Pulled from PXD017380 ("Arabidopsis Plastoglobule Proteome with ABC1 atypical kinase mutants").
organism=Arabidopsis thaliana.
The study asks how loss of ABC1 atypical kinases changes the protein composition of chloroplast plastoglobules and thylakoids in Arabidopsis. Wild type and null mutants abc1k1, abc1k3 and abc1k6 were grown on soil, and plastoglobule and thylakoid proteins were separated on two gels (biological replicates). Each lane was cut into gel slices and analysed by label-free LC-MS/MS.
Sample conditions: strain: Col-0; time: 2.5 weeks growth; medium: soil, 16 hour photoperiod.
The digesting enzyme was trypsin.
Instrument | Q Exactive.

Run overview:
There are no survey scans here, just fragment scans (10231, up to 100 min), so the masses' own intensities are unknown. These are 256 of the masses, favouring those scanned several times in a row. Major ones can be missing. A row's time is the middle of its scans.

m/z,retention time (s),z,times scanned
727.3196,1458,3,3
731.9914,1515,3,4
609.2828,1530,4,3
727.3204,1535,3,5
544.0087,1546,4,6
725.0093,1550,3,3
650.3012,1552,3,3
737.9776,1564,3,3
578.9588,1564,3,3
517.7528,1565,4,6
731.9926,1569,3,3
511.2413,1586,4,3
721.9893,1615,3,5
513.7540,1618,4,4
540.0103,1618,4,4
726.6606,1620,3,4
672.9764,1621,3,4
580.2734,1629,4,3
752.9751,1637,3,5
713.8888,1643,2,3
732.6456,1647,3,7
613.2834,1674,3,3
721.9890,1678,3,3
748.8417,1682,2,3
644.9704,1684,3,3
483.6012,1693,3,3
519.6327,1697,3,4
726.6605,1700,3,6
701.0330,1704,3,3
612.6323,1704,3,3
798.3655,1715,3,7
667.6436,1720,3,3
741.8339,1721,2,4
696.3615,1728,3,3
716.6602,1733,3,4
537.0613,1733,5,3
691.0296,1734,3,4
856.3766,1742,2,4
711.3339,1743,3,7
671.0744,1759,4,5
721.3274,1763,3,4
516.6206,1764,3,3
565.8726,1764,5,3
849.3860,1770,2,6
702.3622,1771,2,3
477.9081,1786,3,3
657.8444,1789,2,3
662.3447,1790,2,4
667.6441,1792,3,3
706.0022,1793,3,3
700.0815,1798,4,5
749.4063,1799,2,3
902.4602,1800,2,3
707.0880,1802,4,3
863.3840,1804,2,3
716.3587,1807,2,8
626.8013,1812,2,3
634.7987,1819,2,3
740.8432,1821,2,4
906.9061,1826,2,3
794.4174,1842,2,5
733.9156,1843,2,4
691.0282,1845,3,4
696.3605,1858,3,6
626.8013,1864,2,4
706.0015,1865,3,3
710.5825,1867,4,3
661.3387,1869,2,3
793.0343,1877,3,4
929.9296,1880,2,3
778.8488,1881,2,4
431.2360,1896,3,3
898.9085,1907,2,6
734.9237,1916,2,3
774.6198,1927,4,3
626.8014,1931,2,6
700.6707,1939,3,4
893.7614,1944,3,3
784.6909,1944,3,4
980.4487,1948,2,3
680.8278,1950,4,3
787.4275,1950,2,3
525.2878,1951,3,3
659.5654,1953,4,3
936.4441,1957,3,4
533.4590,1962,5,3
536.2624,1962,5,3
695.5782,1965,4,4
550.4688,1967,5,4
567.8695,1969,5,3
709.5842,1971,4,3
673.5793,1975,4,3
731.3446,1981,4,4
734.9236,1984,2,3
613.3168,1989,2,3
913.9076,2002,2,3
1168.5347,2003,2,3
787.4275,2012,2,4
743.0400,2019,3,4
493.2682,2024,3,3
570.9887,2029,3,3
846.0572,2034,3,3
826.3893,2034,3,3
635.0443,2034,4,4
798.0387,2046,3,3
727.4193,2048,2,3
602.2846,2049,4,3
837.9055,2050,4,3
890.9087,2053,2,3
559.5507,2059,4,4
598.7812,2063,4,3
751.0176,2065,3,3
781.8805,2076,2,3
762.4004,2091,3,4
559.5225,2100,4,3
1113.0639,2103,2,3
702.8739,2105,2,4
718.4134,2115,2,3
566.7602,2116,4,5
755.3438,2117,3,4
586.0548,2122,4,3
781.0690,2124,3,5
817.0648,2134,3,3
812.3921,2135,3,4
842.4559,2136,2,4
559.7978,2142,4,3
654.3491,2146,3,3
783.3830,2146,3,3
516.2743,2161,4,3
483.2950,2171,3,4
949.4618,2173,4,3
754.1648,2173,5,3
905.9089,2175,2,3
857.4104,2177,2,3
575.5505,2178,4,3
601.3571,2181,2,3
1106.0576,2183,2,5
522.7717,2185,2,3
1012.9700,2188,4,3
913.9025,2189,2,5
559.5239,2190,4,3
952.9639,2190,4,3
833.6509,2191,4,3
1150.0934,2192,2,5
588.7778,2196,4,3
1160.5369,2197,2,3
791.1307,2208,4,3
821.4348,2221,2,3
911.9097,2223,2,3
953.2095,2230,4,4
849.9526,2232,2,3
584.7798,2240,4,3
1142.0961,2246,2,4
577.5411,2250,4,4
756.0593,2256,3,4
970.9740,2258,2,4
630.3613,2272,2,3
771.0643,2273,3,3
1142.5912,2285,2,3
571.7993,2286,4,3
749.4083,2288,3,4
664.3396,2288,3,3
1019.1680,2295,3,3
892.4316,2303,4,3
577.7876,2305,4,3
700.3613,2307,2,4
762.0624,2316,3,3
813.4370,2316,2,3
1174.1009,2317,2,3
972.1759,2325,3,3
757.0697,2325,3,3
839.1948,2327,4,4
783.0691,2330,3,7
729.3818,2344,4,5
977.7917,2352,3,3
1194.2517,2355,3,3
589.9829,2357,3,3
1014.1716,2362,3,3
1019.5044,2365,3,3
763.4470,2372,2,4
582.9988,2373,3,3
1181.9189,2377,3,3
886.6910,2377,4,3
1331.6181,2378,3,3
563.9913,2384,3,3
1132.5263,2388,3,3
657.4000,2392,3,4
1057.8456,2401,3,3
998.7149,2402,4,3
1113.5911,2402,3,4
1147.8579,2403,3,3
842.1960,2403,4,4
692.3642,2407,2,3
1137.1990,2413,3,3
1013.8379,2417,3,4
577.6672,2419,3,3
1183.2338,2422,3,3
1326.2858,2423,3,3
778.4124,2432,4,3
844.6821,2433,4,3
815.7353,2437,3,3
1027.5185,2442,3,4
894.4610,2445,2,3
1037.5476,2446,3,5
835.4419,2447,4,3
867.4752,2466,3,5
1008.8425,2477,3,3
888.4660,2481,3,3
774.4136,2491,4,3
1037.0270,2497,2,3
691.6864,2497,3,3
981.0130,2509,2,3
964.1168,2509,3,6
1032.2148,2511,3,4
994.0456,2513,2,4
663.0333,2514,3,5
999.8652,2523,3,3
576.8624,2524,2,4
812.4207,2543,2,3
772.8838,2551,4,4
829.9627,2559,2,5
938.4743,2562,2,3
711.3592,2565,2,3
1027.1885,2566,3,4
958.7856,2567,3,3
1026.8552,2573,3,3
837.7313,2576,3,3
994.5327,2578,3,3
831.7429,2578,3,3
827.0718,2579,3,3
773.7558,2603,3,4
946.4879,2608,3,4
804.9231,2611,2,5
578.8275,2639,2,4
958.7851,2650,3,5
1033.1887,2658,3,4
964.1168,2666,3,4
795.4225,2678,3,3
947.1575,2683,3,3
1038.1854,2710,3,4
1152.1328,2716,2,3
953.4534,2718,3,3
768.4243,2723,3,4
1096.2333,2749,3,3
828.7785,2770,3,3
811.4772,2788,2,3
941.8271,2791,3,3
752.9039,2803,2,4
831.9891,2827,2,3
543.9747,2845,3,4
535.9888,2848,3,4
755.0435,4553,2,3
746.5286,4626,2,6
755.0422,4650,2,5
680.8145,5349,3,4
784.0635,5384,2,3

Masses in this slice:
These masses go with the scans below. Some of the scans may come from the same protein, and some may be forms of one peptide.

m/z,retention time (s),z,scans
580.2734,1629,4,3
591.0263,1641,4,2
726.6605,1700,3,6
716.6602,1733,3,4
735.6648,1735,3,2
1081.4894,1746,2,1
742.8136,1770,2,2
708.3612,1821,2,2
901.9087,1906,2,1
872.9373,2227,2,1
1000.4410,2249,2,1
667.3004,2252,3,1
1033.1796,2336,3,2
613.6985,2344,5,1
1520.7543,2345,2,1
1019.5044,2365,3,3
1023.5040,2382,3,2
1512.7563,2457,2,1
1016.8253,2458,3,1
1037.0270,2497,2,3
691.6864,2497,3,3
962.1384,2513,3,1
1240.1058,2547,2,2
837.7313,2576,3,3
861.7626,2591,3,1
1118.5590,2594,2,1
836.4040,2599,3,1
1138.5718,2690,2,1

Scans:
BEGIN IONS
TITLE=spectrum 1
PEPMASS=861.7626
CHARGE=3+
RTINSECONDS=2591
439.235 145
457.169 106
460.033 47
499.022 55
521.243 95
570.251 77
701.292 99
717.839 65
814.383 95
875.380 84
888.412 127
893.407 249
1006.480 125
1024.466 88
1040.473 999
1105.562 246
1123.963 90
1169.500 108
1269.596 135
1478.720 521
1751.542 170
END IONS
Best match: YAAISQDSGLVPIVEPEIMLDGEH
Probability: 0.90
Protein: Fructose-bisphosphate aldolase 1, chloroplastic (FBA1, Q9SJU4)
Annotated peaks:
* 457.169 = y4
* 570.251 = y5
* 701.292 = y6
* 814.383 = y7
* 1040.473 = y9
* 1169.500 = y10
* 1478.720 = y13
* 893.407 = b9
* 1006.480 = b10
* 1105.562 = b11
* 875.380 = b9-H2O

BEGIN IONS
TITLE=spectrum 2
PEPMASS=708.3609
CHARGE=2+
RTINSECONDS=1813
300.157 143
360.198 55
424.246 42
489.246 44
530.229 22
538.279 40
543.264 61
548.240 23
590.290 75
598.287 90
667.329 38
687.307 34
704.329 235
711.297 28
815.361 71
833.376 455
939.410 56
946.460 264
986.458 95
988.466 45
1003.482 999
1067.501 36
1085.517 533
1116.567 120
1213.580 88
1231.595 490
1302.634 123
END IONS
Best match: LAS(+27.99)IGLENTEANR
Probability: 0.90
Protein: Fructose-bisphosphate aldolase 1, chloroplastic (FBA1, Q9SJU4)
Annotated peaks:
* 360.198 = y3
* 489.246 = y4
* 590.290 = y5
* 704.329 = y6
* 833.376 = y7
* 946.460 = y8
* 1003.482 = y9
* 1116.567 = y10
* 1231.595 = y11
* 1302.634 = y12
* 300.157 = b3
* 687.307 = y6-NH3
* 815.361 = y7-H2O
* 986.458 = y9-NH3
* 1213.580 = y11-H2O

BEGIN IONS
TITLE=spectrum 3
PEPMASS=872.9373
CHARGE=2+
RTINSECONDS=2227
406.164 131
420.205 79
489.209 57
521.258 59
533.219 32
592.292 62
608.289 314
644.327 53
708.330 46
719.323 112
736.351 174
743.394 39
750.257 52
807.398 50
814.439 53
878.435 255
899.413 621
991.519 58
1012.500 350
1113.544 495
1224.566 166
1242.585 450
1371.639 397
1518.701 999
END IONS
Best match: ILFEETLYQSTTDGK
Probability: 0.99
Protein: Fructose-bisphosphate aldolase 1, chloroplastic (FBA1, Q9SJU4)
Annotated peaks:
* 420.205 = y4
* 521.258 = y5
* 608.289 = y6
* 736.351 = y7
* 899.413 = y8
* 1012.500 = y9
* 1113.544 = y10
* 1242.585 = y11
* 1371.639 = y12
* 1518.701 = y13
* 719.323 = y7-NH3
* 1224.566 = y11-H2O
* 807.398 = y14-H2O^2
* 991.519 = b8-H2O
* 406.164 = internal-FEE

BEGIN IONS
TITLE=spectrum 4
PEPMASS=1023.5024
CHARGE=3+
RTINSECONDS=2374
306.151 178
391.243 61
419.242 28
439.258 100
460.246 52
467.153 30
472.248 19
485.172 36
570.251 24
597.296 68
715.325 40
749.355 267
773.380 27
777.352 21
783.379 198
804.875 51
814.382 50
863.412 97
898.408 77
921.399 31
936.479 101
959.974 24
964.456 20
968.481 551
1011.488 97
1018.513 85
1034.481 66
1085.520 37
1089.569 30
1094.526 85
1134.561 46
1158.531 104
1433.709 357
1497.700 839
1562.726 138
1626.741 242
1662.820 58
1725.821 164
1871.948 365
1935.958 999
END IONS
Best match: YAAIS(+27.99)QDSGLVPIVEPEIM(+15.99)LDGEHGIDR
Probability: 0.35
Protein: Fructose-bisphosphate aldolase 1, chloroplastic (FBA1, Q9SJU4), if the peptide is right
Annotated peaks:
* 783.379 = y7
* 898.408 = y8
* 1011.488 = y9
* 1158.531 = y10
* 1497.700 = y13
* 749.355 = y13^2
* 1626.741 = y14
* 1725.821 = y15
* 863.412 = y15^2
* 1935.958 = y17
* 968.481 = y17^2
* 777.352 = b7
* 921.399 = b9
* 1034.481 = b10
* 1094.526 = y10-CH4SO
* 1433.709 = y13-CH4SO
* 804.875 = y14-H2O^2
* 1871.948 = y17-CH4SO
* 936.479 = y17-CH4SO^2
* 959.974 = y17-NH3^2
* 439.258 = internal-PIVE

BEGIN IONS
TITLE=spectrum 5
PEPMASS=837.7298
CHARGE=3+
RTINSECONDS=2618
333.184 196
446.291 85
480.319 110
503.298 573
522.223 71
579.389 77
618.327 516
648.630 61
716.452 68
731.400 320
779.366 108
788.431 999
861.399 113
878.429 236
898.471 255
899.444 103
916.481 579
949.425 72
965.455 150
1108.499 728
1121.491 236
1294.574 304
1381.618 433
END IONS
Best match: GLVPLVGSYDESW(+31.99)C(+57.02)QGLDGLASR
Probability: 0.90
Protein: Fructose-bisphosphate aldolase 1, chloroplastic (FBA1, Q9SJU4)
Annotated peaks:
* 333.184 = y3
* 503.298 = y5
* 618.327 = y6
* 731.400 = y7
* 788.431 = y8
* 916.481 = y9
* 1294.574 = y11
* 1381.618 = y12
* 1121.491 = y20^2
* 480.319 = b5
* 579.389 = b6
* 898.471 = y9-H2O
* 899.444 = y9-NH3

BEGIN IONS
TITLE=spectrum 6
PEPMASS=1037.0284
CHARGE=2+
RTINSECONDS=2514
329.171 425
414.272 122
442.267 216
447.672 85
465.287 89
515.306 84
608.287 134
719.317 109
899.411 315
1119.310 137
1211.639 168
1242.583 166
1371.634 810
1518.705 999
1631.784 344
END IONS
Against scan 3, the neutral mass is about 328.18 Da heavier. Shared peaks include that scan's y6, y8, y11, y12 and y13.
Best match: ISGAILFEETLYQSTTDGK
Probability: 0.90
Protein: Fructose-bisphosphate aldolase 1, chloroplastic (FBA1, Q9SJU4)
Annotated peaks:
* 608.287 = y6
* 899.411 = y8
* 1242.583 = y11
* 1371.634 = y12
* 1518.705 = y13
* 1631.784 = y14
* 442.267 = b5
* 719.317 = y7-NH3
* 414.272 = a5

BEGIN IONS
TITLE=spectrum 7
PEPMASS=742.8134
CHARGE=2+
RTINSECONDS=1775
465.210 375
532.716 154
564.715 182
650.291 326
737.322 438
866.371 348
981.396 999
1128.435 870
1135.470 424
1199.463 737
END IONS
Best match: GIMAMDESNATC(+57.02)GK
Probability: 0.90
Protein: Fructose-bisphosphate aldolase 1, chloroplastic (FBA1, Q9SJU4)
Annotated peaks:
* 465.210 = y4
* 650.291 = y6
* 737.322 = y7
* 866.371 = y8
* 981.396 = y9

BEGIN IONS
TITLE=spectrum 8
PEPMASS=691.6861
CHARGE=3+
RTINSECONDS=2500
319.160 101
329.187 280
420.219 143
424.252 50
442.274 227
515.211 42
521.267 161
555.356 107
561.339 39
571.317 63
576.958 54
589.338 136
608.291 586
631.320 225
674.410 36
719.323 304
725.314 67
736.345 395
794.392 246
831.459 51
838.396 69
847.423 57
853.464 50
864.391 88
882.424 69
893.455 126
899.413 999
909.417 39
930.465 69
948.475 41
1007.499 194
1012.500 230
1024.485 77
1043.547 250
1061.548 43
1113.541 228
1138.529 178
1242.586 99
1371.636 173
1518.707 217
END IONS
Same neutral mass as scan 6, in a different charge state and at about the same time. Shared peaks include that scan's b5, y6, y8, y11, y12 and y13.
Best match: ISGAILFEETLYQSTTDGK
Probability: 0.99
Protein: Fructose-bisphosphate aldolase 1, chloroplastic (FBA1, Q9SJU4)
Annotated peaks:
* 319.160 = y3
* 521.267 = y5
* 608.291 = y6
* 736.345 = y7
* 899.413 = y8
* 1012.500 = y9
* 1113.541 = y10
* 1242.586 = y11
* 1371.636 = y12
* 1518.707 = y13
* 329.187 = b4
* 442.274 = b5
* 555.356 = b6
* 831.459 = b8
* 1061.548 = b10
* 719.323 = y7-NH3
* 424.252 = b5-H2O
* 1043.547 = b10-H2O

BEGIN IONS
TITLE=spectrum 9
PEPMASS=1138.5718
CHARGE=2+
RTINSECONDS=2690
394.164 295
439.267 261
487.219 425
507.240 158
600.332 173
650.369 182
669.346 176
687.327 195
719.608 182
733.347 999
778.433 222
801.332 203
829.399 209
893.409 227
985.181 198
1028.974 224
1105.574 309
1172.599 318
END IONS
Compared with scan 1, this peptide measures about 307.14 Da lighter. The peaks in common include that scan's b9 and b11. Shifted by that mass: scan 1's y6 to 394.164 (y3 here), y7 to 507.240 (y4 here), y9 to 733.347 (y6 here).
Best match: YAAISQDSGLVPIVEPEIM(+15.99)LD
Probability: 0.60
Protein: Fructose-bisphosphate aldolase 1, chloroplastic (FBA1, Q9SJU4), if the peptide is right
Annotated peaks:
* 394.164 = y3
* 507.240 = y4
* 733.347 = y6
* 893.409 = b9
* 1105.574 = b11
* 669.346 = y6-CH4SO

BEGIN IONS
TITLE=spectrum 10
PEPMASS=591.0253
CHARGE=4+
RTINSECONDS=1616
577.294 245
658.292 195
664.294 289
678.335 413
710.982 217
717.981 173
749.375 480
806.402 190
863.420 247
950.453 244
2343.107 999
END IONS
Best match: TIASPGHGIMAMDESNATC(+57.02)GK(+57.02)R
Probability: 0.40
Protein: Fructose-bisphosphate aldolase 1, chloroplastic (FBA1, Q9SJU4), if the peptide is right
Annotated peaks:
* 577.294 = y4
* 678.335 = y5
* 749.375 = y6
* 863.420 = y7
* 950.453 = y8

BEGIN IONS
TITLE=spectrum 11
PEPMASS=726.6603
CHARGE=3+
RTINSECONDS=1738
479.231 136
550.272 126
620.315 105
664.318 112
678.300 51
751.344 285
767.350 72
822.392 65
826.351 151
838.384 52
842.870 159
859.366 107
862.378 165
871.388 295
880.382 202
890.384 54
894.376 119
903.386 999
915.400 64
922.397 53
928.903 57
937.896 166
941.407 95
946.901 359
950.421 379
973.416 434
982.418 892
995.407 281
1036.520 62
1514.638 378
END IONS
Best match: TIASPGHGIM(+15.99)AMDESNATC(+71.04)GK
Probability: 0.35
Runners-up: TIASPGHGIMAM(+15.99)DESNATC(+71.04)GK (0.35)
Protein: Fructose-bisphosphate aldolase 1, chloroplastic (FBA1, Q9SJU4), if the peptide is right
Annotated peaks for the leading candidate:
* 479.231 = y4
* 550.272 = y5
* 664.318 = y6
* 751.344 = y7
* 880.382 = y8
* 995.407 = y9
* 826.351 = y15^2
* 903.386 = y17^2
* 946.901 = y18^2
* 982.418 = y19^2
* 1514.638 = b15
* 862.378 = y8-H2O
* 871.388 = y17-CH4SO^2
* 894.376 = y17-H2O^2
* 937.896 = y18-H2O^2
* 950.421 = y19-CH4SO^2
* 973.416 = y19-H2O^2

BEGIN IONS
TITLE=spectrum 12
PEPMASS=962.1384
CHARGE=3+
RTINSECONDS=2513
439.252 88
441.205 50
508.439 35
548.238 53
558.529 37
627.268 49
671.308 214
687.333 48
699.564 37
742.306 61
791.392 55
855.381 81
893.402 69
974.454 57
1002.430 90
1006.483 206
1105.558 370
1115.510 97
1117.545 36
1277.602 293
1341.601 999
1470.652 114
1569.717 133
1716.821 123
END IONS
Relative to scan 1, the neutral mass is about 301.13 Da heavier. Recurring here: scan 1's b9, b10 and b11. Moved by the same mass: scan 1's y6 to 1002.430 (y9 here), y7 to 1115.510 (y10 here), y9 to 1341.601 (y12 here), y10 to 1470.652 (y13 here).
Best match: YAAISQDSGLVPIVEPEIM(+15.99)LDGEHGID
Probability: 0.90
Protein: Fructose-bisphosphate aldolase 1, chloroplastic (FBA1, Q9SJU4)
Annotated peaks:
* 441.205 = y4
* 627.268 = y6
* 742.306 = y7
* 855.381 = y8
* 1002.430 = y9
* 1115.510 = y10
* 1341.601 = y12
* 671.308 = y12^2
* 1470.652 = y13
* 1569.717 = y14
* 893.402 = b9
* 1006.483 = b10
* 1105.558 = b11
* 1277.602 = y12-CH4SO

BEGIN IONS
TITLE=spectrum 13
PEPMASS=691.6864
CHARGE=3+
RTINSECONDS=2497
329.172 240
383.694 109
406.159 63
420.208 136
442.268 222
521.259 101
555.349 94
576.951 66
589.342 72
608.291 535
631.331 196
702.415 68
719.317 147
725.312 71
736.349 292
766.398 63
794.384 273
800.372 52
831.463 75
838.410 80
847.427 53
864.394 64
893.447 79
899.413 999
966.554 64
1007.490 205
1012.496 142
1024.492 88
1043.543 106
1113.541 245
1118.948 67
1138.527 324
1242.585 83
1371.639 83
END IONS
Same precursor as scan 8 and at about the same time. The peaks in common include that scan's y5, y6, y7, y8, y9, y10, y11 and y12.
Best match: ISGAILFEETLYQSTTDGK
Probability: 0.99
Protein: Fructose-bisphosphate aldolase 1, chloroplastic (FBA1, Q9SJU4)
Annotated peaks:
* 420.208 = y4
* 521.259 = y5
* 608.291 = y6
* 736.349 = y7
* 899.413 = y8
* 1012.496 = y9
* 1113.541 = y10
* 1242.585 = y11
* 1371.639 = y12
* 442.268 = b5
* 555.349 = b6
* 702.415 = b7
* 831.463 = b8
* 719.317 = y7-NH3
* 1043.543 = b10-H2O
* 406.159 = internal-FEE

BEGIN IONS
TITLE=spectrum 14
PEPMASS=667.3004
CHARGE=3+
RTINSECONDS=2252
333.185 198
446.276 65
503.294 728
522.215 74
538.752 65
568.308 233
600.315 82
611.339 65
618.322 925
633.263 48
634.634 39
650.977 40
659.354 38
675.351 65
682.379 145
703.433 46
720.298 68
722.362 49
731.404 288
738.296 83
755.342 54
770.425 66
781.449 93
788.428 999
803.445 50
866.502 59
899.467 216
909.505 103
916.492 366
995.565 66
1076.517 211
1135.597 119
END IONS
Against scan 5, the neutral mass is about 511.29 Da lighter. Recurring here: that scan's y3, y5, y6, y7, y8 and y9.
Best match: VGSYDESWC(+57.02)QGLDGLASR
Probability: 0.99
Protein: Fructose-bisphosphate aldolase 1, chloroplastic (FBA1, Q9SJU4)
Annotated peaks:
* 333.185 = y3
* 446.276 = y4
* 503.294 = y5
* 618.322 = y6
* 731.404 = y7
* 788.428 = y8
* 916.492 = y9
* 1076.517 = y10
* 522.215 = b5
* 738.296 = b7
* 600.315 = y6-H2O
* 770.425 = y8-H2O
* 899.467 = y9-NH3

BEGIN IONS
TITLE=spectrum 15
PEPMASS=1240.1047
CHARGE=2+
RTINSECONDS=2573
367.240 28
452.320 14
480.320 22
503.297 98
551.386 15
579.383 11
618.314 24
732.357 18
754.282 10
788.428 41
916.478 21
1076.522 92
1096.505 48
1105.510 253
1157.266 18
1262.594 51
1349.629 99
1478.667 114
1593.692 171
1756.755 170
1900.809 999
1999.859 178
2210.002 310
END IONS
Relative to scan 5, this peptide measures about 31.97 Da lighter. The peaks in common include that scan's b5, b6, y5, y6, y8 and y9. Shifted by that mass, divided by the ion's charge: scan 5's y11 to 1262.594, y12 to 1349.629, y20^2 to 1105.510.
Best match: GLVPLVGSYDESWC(+57.02)QGLDGLASR
Probability: 0.99
Protein: Fructose-bisphosphate aldolase 1, chloroplastic (FBA1, Q9SJU4)
Annotated peaks:
* 503.297 = y5
* 618.314 = y6
* 788.428 = y8
* 916.478 = y9
* 1076.522 = y10
* 1262.594 = y11
* 1349.629 = y12
* 1478.667 = y13
* 1593.692 = y14
* 1756.755 = y15
* 1900.809 = y17
* 1999.859 = y18
* 2210.002 = y20
* 1105.510 = y20^2
* 367.240 = b4
* 480.320 = b5
* 579.383 = b6
* 1096.505 = y20-H2O^2
* 452.320 = a5
* 551.386 = a6

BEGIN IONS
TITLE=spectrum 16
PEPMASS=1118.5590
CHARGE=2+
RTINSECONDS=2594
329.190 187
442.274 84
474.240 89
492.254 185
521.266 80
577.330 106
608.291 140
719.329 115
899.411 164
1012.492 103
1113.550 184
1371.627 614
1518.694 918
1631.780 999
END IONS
Relative to scan 6, this peptide measures about 163.06 Da heavier. The peaks in common include scan 6's y6, y8, y12, y13 and y14.
Best match: YISGAILFEETLYQSTTDGK
Probability: 0.90
Protein: Fructose-bisphosphate aldolase 1, chloroplastic (FBA1, Q9SJU4)
Annotated peaks:
* 521.266 = y5
* 608.291 = y6
* 899.411 = y8
* 1012.492 = y9
* 1113.550 = y10
* 1371.627 = y12
* 1518.694 = y13
* 1631.780 = y14
* 719.329 = y7-NH3
* 474.240 = b5-H2O

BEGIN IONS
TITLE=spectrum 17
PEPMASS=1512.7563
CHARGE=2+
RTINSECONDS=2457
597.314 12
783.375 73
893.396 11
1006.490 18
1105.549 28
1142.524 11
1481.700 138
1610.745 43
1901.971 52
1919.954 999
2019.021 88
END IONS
Relative to scan 1, this peptide measures about 441.23 Da heavier. Shared peaks include scan 1's b9, b10 and b11. Moved by the same mass: scan 1's y6 to 1142.524 (y10 here), y9 to 1481.700 (y13 here), y10 to 1610.745 (y14 here), y13 to 1919.954 (y17 here).
Best match: YAAISQDSGLVPIVEPEIMLDGEHGIDR
Probability: 0.90
Protein: Fructose-bisphosphate aldolase 1, chloroplastic (FBA1, Q9SJU4)
Annotated peaks:
* 597.314 = y5
* 783.375 = y7
* 1142.524 = y10
* 1481.700 = y13
* 1610.745 = y14
* 1919.954 = y17
* 2019.021 = y18
* 893.396 = b9
* 1006.490 = b10
* 1105.549 = b11

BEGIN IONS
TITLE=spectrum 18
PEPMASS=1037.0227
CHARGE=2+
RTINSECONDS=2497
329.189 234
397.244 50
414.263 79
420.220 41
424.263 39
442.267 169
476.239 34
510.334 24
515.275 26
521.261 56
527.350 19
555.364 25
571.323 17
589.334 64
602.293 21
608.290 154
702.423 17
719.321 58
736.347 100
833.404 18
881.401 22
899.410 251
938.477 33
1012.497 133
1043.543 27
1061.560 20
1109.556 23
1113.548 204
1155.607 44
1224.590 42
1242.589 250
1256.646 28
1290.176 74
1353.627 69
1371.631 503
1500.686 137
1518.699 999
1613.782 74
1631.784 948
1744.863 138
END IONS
Same neutral mass as scan 8, at another charge and at about the same time. The peaks in common include scan 8's y6, y7, y8, y9, y10, y11, y12 and y13.
Best match: ISGAILFEETLYQSTTDGK
Probability: 0.99
Protein: Fructose-bisphosphate aldolase 1, chloroplastic (FBA1, Q9SJU4)
Annotated peaks:
* 521.261 = y5
* 608.290 = y6
* 736.347 = y7
* 899.410 = y8
* 1012.497 = y9
* 1113.548 = y10
* 1242.589 = y11
* 1371.631 = y12
* 1518.699 = y13
* 1631.784 = y14
* 1744.863 = y15
* 442.267 = b5
* 702.423 = b7
* 1061.560 = b10
* 719.321 = y7-NH3
* 881.401 = y8-H2O
* 1224.590 = y11-H2O
* 1353.627 = y12-H2O
* 1500.686 = y13-H2O
* 1613.782 = y14-H2O
* 1043.543 = b10-H2O

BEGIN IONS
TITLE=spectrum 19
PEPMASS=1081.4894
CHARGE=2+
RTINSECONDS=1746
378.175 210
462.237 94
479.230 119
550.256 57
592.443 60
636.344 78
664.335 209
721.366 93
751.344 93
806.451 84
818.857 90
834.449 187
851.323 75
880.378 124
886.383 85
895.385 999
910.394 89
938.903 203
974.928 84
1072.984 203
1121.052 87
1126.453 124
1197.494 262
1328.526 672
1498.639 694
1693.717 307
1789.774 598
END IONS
Best match: TIASPGHGIMAMDESNATC(+71.04)GK
Probability: 0.70
Protein: Fructose-bisphosphate aldolase 1, chloroplastic (FBA1, Q9SJU4), if the peptide is right
Annotated peaks:
* 378.175 = y3
* 479.230 = y4
* 550.256 = y5
* 751.344 = y7
* 880.378 = y8
* 1126.453 = y10
* 1197.494 = y11
* 1328.526 = y12
* 1789.774 = y17
* 895.385 = y17^2
* 938.903 = y18^2
* 664.335 = b7
* 721.366 = b8
* 834.449 = b9
* 1498.639 = b15
* 886.383 = y17-H2O^2
* 636.344 = a7
* 806.451 = a9
* 1072.984 = prec-NH3^2

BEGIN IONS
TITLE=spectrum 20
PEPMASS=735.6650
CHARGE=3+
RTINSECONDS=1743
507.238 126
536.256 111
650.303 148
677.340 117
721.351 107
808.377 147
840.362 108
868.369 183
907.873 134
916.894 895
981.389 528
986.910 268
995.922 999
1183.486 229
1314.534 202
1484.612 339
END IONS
Best match: TIASPGH(+57.02)GIMAMDESNATC(+57.02)GK
Probability: 0.35
Protein: Fructose-bisphosphate aldolase 1, chloroplastic (FBA1, Q9SJU4), if the peptide is right
Annotated peaks:
* 536.256 = y5
* 650.303 = y6
* 981.389 = y9
* 1183.486 = y11
* 1314.534 = y12
* 1484.612 = y14
* 868.369 = y16^2
* 916.894 = y17^2
* 995.922 = y19^2
* 721.351 = b7
* 907.873 = y17-H2O^2
* 986.910 = y19-H2O^2

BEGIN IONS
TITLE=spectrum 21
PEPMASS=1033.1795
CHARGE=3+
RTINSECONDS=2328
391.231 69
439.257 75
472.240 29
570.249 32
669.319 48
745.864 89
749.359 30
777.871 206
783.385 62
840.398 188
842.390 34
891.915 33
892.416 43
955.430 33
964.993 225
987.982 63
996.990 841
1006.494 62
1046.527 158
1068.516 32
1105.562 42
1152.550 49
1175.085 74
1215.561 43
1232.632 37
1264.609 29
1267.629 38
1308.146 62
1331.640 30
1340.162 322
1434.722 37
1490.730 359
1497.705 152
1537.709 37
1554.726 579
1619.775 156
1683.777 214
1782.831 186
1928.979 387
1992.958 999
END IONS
Best match: YAAISQDSGLVPIVEPEIM(+15.99)LDGEH(+57.02)GIDR
Probability: 0.30
Protein: Fructose-bisphosphate aldolase 1, chloroplastic (FBA1, Q9SJU4), if the peptide is right
Annotated peaks:
* 783.385 = y6
* 840.398 = y7
* 955.430 = y8
* 1068.516 = y9
* 1215.561 = y10
* 1554.726 = y13
* 777.871 = y13^2
* 1683.777 = y14
* 842.390 = y14^2
* 1782.831 = y15
* 891.915 = y15^2
* 1992.958 = y17
* 996.990 = y17^2
* 1046.527 = y18^2
* 1175.085 = y21^2
* 1232.632 = y22^2
* 1340.162 = y24^2
* 749.359 = b7
* 1006.494 = b10
* 1105.562 = b11
* 1490.730 = y13-CH4SO
* 1537.709 = y13-NH3
* 1619.775 = y14-CH4SO
* 1928.979 = y17-CH4SO
* 964.993 = y17-CH4SO^2
* 987.982 = y17-H2O^2
* 1331.640 = y24-NH3^2
* 439.257 = internal-PIVE
* 892.416 = y15^2 13C

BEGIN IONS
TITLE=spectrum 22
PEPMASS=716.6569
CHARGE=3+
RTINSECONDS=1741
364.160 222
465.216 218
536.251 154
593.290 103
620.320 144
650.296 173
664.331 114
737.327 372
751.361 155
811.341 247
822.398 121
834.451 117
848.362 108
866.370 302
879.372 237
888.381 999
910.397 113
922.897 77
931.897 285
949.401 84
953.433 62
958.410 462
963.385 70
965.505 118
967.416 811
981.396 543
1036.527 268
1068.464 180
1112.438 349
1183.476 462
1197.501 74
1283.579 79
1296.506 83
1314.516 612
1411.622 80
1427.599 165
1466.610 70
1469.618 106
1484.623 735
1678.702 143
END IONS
Compared with scan 7, the neutral mass is about 663.34 Da heavier. Recurring here: that scan's y4, y6, y7, y8 and y9.
Best match: TIASPGHGIMAMDESNATC(+57.02)GK
Probability: 0.99
Protein: Fructose-bisphosphate aldolase 1, chloroplastic (FBA1, Q9SJU4)
Annotated peaks:
* 465.216 = y4
* 536.251 = y5
* 650.296 = y6
* 737.327 = y7
* 866.370 = y8
* 981.396 = y9
* 1112.438 = y10
* 1183.476 = y11
* 1314.516 = y12
* 1427.599 = y13
* 1484.623 = y14
* 811.341 = y15^2
* 1678.702 = y16
* 888.381 = y17^2
* 931.897 = y18^2
* 967.416 = y19^2
* 834.451 = b9
* 1036.527 = b11
* 848.362 = y8-H2O
* 963.385 = y9-H2O
* 1296.506 = y12-H2O
* 1466.610 = y14-H2O
* 879.372 = y17-H2O^2
* 922.897 = y18-H2O^2
* 958.410 = y19-H2O^2
* 593.290 = internal-PGHGIM

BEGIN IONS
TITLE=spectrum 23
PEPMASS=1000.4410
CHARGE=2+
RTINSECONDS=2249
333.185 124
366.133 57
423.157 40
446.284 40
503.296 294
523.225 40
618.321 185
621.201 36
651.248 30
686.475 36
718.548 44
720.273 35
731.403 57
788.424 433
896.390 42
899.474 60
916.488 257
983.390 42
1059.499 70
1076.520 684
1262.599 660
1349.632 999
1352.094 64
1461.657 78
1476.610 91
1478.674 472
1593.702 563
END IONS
The same neutral mass as scan 14, in a different charge state and at about the same time. The peaks in common include scan 14's y3, y5, y6, y7, y8, y9 and y10.
Best match: VGSYDESWC(+57.02)QGLDGLASR
Probability: 0.90
Protein: Fructose-bisphosphate aldolase 1, chloroplastic (FBA1, Q9SJU4)
Annotated peaks:
* 333.185 = y3
* 503.296 = y5
* 618.321 = y6
* 731.403 = y7
* 788.424 = y8
* 916.488 = y9
* 1076.520 = y10
* 1262.599 = y11
* 1349.632 = y12
* 1478.674 = y13
* 1593.702 = y14
* 1059.499 = y10-NH3
* 1461.657 = y13-NH3
* 366.133 = internal-SYD

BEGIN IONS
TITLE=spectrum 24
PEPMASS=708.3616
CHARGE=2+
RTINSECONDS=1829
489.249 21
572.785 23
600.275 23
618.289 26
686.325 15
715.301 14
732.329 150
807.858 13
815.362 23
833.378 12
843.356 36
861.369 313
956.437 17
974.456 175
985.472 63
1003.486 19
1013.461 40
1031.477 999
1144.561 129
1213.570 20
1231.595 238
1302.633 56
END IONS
Best match: LASIGLENT(+27.99)EANR
Probability: 0.90
Protein: Fructose-bisphosphate aldolase 1, chloroplastic (FBA1, Q9SJU4)
Annotated peaks:
* 618.289 = y5
* 732.329 = y6
* 861.369 = y7
* 974.456 = y8
* 1031.477 = y9
* 1144.561 = y10
* 572.785 = y10^2
* 1231.595 = y11
* 1302.633 = y12
* 600.275 = y5-H2O
* 715.301 = y6-NH3
* 843.356 = y7-H2O
* 956.437 = y8-H2O
* 1013.461 = y9-H2O

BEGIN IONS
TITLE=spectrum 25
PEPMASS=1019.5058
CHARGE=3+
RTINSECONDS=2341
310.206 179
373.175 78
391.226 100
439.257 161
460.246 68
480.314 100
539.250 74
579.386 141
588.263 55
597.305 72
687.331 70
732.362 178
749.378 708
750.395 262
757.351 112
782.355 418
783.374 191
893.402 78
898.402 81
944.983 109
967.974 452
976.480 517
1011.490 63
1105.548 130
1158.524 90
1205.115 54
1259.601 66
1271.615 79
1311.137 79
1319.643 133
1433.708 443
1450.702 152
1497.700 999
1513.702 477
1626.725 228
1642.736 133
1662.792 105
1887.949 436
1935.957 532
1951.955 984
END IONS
Best match: YAAISQDSGLVPIVEP(+15.99)EIM(+15.99)LDGEHGIDR
Probability: 0.35
Protein: Fructose-bisphosphate aldolase 1, chloroplastic (FBA1, Q9SJU4), if the peptide is right
Annotated peaks:
* 460.246 = y4
* 597.305 = y5
* 783.374 = y7
* 898.402 = y8
* 1011.490 = y9
* 1158.524 = y10
* 1271.615 = y11
* 1513.702 = y13
* 757.351 = y13^2
* 1642.736 = y14
* 1951.955 = y17
* 976.480 = y17^2
* 1319.643 = y24^2
* 893.402 = b9
* 1105.548 = b11
* 1887.949 = y17-CH4SO
* 967.974 = y17-NH3^2
* 1311.137 = y24-NH3^2
* 373.175 = internal-DSGL
* 439.257 = internal-PIVE

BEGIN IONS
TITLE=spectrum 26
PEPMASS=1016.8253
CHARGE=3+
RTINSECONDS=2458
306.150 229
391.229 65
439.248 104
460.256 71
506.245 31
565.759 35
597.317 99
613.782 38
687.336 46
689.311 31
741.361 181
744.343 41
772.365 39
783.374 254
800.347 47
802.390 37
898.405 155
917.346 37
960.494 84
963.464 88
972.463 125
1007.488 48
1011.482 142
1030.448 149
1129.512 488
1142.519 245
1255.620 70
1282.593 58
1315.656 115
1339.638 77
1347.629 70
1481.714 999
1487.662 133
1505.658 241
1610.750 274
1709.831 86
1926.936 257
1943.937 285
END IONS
Against scan 17, this peptide measures about 23.96 Da heavier. Shared peaks include that scan's y5, y7, y10, y13 and y14. Moved by the same mass: that scan's b9 to 917.346, b10 to 1030.448, b11 to 1129.512.
Best match: YAAISQDSGLVPIVEPEIMLDGEHGIDR + an aluminium ion in place of three protons (+23.958 Da) (site open)
Probability: 0.90
Protein: Fructose-bisphosphate aldolase 1, chloroplastic (FBA1, Q9SJU4)
Annotated peaks:
* 460.256 = y4
* 597.317 = y5
* 783.374 = y7
* 898.405 = y8
* 1011.482 = y9
* 506.245 = y9^2
* 1142.519 = y10
* 1255.620 = y11
* 1481.714 = y13
* 741.361 = y13^2
* 1610.750 = y14
* 1709.831 = y15
* 960.494 = y17^2
* 306.150 = b3
* 917.346 = b9
* 1030.448 = b10
* 1129.512 = b11
* 1339.638 = b13

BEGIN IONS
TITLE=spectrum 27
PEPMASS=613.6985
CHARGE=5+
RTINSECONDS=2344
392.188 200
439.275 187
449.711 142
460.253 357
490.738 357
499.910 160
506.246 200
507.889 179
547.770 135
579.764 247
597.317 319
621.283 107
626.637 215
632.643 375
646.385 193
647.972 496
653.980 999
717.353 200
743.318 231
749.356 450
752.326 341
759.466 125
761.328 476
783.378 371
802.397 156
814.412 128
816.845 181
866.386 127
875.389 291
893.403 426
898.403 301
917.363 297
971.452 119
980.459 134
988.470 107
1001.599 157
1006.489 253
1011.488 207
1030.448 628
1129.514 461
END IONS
Best match: YAAISQDSGLVPIVEPEIM(+15.99)LDGEHGIDR plus an aluminium ion in place of three protons (+23.958 Da), site not determined
Probability: 0.40
Protein: Fructose-bisphosphate aldolase 1, chloroplastic (FBA1, Q9SJU4), if the peptide is right
Annotated peaks:
* 460.253 = y4
* 597.317 = y5
* 783.378 = y7
* 392.188 = y7^2
* 898.403 = y8
* 449.711 = y8^2
* 1011.488 = y9
* 506.246 = y9^2
* 579.764 = y10^2
* 761.328 = y13^2
* 507.889 = y13^3
* 875.389 = y15^2
* 980.459 = y17^2
* 653.980 = y17^3
* 749.356 = b7
* 893.403 = b9
* 1006.489 = b10
* 547.770 = y10-CH4SO^2
* 752.326 = y13-H2O^2
* 816.845 = y14-H2O^2
* 866.386 = y15-H2O^2
* 971.452 = y17-H2O^2
* 988.470 = b10-H2O

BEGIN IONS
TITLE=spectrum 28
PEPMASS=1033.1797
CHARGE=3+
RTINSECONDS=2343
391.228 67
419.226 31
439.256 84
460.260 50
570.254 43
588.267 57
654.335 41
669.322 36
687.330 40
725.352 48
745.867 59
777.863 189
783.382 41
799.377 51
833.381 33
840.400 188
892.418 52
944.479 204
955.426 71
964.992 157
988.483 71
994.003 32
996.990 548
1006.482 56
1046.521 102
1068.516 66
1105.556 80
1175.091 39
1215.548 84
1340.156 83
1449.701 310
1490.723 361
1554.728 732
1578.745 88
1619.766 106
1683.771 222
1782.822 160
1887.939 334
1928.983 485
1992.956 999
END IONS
Compared with scan 17, this peptide measures about 73.02 Da heavier. Recurring here: that scan's b10 and b11. Shifted by that mass: that scan's y10 to 1215.548, y13 to 1554.728, y14 to 1683.771, y17 to 1992.956.
Best match: YAAISQDSGLVPIVEPEIM(+15.99)LDGEH(+57.02)GIDR
Probability: 0.70
Protein: Fructose-bisphosphate aldolase 1, chloroplastic (FBA1, Q9SJU4), if the peptide is right
Annotated peaks:
* 460.260 = y4
* 654.335 = y5
* 783.382 = y6
* 840.400 = y7
* 955.426 = y8
* 1068.516 = y9
* 1215.548 = y10
* 1554.728 = y13
* 777.863 = y13^2
* 1683.771 = y14
* 1782.822 = y15
* 1992.956 = y17
* 996.990 = y17^2
* 1046.521 = y18^2
* 1175.091 = y21^2
* 1340.156 = y24^2
* 419.226 = b4
* 1006.482 = b10
* 1105.556 = b11
* 1490.723 = y13-CH4SO
* 745.867 = y13-CH4SO^2
* 1619.766 = y14-CH4SO
* 833.381 = y14-H2O^2
* 1928.983 = y17-CH4SO
* 964.992 = y17-CH4SO^2
* 988.483 = b10-H2O
* 439.256 = internal-PIVE

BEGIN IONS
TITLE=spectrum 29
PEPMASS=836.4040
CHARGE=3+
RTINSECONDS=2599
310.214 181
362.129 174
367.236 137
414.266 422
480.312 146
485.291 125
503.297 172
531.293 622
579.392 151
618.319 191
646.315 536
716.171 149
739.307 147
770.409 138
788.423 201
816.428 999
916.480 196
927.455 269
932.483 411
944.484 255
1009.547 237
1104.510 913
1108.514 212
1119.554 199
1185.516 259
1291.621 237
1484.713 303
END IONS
Best match: GLVPLVGSYDESWC(+57.02)QGLDGLAS(+27.99)R
Probability: 0.35
Protein: Fructose-bisphosphate aldolase 1, chloroplastic (FBA1, Q9SJU4), if the peptide is right
Annotated peaks:
* 531.293 = y5
* 646.315 = y6
* 816.428 = y8
* 944.484 = y9
* 1104.510 = y10
* 367.236 = b4
* 480.312 = b5
* 579.392 = b6
* 927.455 = y9-NH3
* 310.214 = internal-LVP

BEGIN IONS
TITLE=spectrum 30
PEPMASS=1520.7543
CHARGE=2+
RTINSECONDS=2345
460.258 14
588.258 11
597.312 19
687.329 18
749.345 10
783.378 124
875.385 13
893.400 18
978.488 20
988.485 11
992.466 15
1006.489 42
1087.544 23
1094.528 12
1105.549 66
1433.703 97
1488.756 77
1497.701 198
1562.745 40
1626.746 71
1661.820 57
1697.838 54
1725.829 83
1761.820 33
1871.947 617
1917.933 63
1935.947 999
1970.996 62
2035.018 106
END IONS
Compared with scan 17, this peptide measures about 16.00 Da heavier. The peaks in common include that scan's b9, b10, b11, y5 and y7. Shifted by that mass: scan 17's y13 to 1497.701, y14 to 1626.746, y17 to 1935.947, y18 to 2035.018.
Best match: YAAISQDSGLVPIVEPEIM(+15.99)LDGEHGIDR
Probability: 0.90
Protein: Fructose-bisphosphate aldolase 1, chloroplastic (FBA1, Q9SJU4)
Annotated peaks:
* 460.258 = y4
* 597.312 = y5
* 783.378 = y7
* 1497.701 = y13
* 1626.746 = y14
* 1725.829 = y15
* 1935.947 = y17
* 2035.018 = y18
* 749.345 = b7
* 893.400 = b9
* 1006.489 = b10
* 1105.549 = b11
* 1433.703 = b27^2
* 1094.528 = y10-CH4SO
* 1562.745 = y14-CH4SO
* 1661.820 = y15-CH4SO
* 1871.947 = y17-CH4SO
* 1917.933 = y17-H2O
* 875.385 = b9-H2O
* 988.485 = b10-H2O
* 1087.544 = b11-H2O
* 978.488 = a10
* 1488.756 = prec-CH4SO^2

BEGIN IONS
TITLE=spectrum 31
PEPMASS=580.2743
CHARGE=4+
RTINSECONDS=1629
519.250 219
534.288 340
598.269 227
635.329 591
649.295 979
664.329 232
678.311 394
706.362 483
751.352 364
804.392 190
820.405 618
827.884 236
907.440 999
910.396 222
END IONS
Best match: TIASPGHGIMAMDESNATC(+57.02)GK(+14.02)R
Probability: 0.30
Runners-up: TIASPGHGIMAMDESNATC(+57.02)GKR(+14.02) (0.05)
Protein: Fructose-bisphosphate aldolase 1, chloroplastic (FBA1, Q9SJU4), if the peptide is right
Annotated peaks for the leading candidate:
* 534.288 = y4
* 635.329 = y5
* 706.362 = y6
* 820.405 = y7
* 907.440 = y8
* 827.884 = y15^2
* 649.295 = y18^3
* 678.311 = y19^3
* 664.329 = b7

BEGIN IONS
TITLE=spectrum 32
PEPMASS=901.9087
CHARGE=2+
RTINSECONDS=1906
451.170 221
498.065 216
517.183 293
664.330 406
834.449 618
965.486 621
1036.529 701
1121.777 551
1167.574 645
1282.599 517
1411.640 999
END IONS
Best match: TIASPGHGIMAMDESNAT
Probability: 0.90
Protein: Fructose-bisphosphate aldolase 1, chloroplastic (FBA1, Q9SJU4)
Annotated peaks:
* 834.449 = b9
* 965.486 = b10
* 1036.529 = b11
* 1167.574 = b12
* 1282.599 = b13
* 1411.640 = b14

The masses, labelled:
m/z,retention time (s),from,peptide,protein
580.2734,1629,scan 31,TIASPGHGIMAMDESNATC(+57.02)GK(+14.02)R (only a guess),"FBA1, if the peptide is right"
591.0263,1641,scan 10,TIASPGHGIMAMDESNATC(+57.02)GK(+57.02)R (only a guess),"FBA1, if the peptide is right"
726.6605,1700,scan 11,TIASPGHGIM(+15.99)AMDESNATC(+71.04)GK (only a guess),"FBA1, if the peptide is right"
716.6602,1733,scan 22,TIASPGHGIMAMDESNATC(+57.02)GK,FBA1
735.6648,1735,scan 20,TIASPGH(+57.02)GIMAMDESNATC(+57.02)GK (only a guess),"FBA1, if the peptide is right"
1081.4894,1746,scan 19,TIASPGHGIMAMDESNATC(+71.04)GK (uncertain),"FBA1, if the peptide is right"
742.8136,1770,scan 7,GIMAMDESNATC(+57.02)GK,FBA1
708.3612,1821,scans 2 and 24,LAS(+27.99)IGLENTEANR,FBA1
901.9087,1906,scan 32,TIASPGHGIMAMDESNAT,FBA1
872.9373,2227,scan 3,ILFEETLYQSTTDGK,FBA1
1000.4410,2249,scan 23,VGSYDESWC(+57.02)QGLDGLASR,FBA1
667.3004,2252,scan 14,VGSYDESWC(+57.02)QGLDGLASR,FBA1
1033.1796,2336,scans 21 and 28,YAAISQDSGLVPIVEPEIM(+15.99)LDGEH(+57.02)GIDR (uncertain),"FBA1, if the peptide is right"
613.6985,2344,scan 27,"YAAISQDSGLVPIVEPEIM(+15.99)LDGEHGIDR and an aluminium ion in place of three protons (+23.958 Da), position not fixed by the fragments (only a guess)","FBA1, if the peptide is right"
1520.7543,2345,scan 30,YAAISQDSGLVPIVEPEIM(+15.99)LDGEHGIDR,FBA1
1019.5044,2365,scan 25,YAAISQDSGLVPIVEP(+15.99)EIM(+15.99)LDGEHGIDR (only a guess),"FBA1, if the peptide is right"
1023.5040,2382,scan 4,YAAIS(+27.99)QDSGLVPIVEPEIM(+15.99)LDGEHGIDR (only a guess),"FBA1, if the peptide is right"
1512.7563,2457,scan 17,YAAISQDSGLVPIVEPEIMLDGEHGIDR,FBA1
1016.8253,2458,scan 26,"YAAISQDSGLVPIVEPEIMLDGEHGIDR and an aluminium ion in place of three protons (+23.958 Da), position not fixed by the fragments",FBA1
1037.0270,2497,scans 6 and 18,ISGAILFEETLYQSTTDGK,FBA1
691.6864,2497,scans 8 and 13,ISGAILFEETLYQSTTDGK,FBA1
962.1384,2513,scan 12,YAAISQDSGLVPIVEPEIM(+15.99)LDGEHGID,FBA1
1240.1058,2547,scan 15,GLVPLVGSYDESWC(+57.02)QGLDGLASR,FBA1
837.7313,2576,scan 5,GLVPLVGSYDESW(+31.99)C(+57.02)QGLDGLASR,FBA1
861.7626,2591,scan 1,YAAISQDSGLVPIVEPEIMLDGEH,FBA1
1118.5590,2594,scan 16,YISGAILFEETLYQSTTDGK,FBA1
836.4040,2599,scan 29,GLVPLVGSYDESWC(+57.02)QGLDGLAS(+27.99)R (only a guess),"FBA1, if the peptide is right"
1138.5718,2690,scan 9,YAAISQDSGLVPIVEPEIM(+15.99)LD (uncertain),"FBA1, if the peptide is right"

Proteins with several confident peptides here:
- Scans 1, 2, 3, 5, 6, 7, 8, 12, 13, 14, 15, 16, 17, 18, 22, 23, 24, 26, 30 and 32: 12 peptides of Fructose-bisphosphate aldolase 1, chloroplastic (FBA1, Q9SJU4). These scans cover residues 62-82, 84-96, 112-131, 151-173 and 212-239 of its 399 residues. Scans 4, 9, 10, 11, 19, 20, 21, 25, 27, 28, 29 and 31 may belong here too.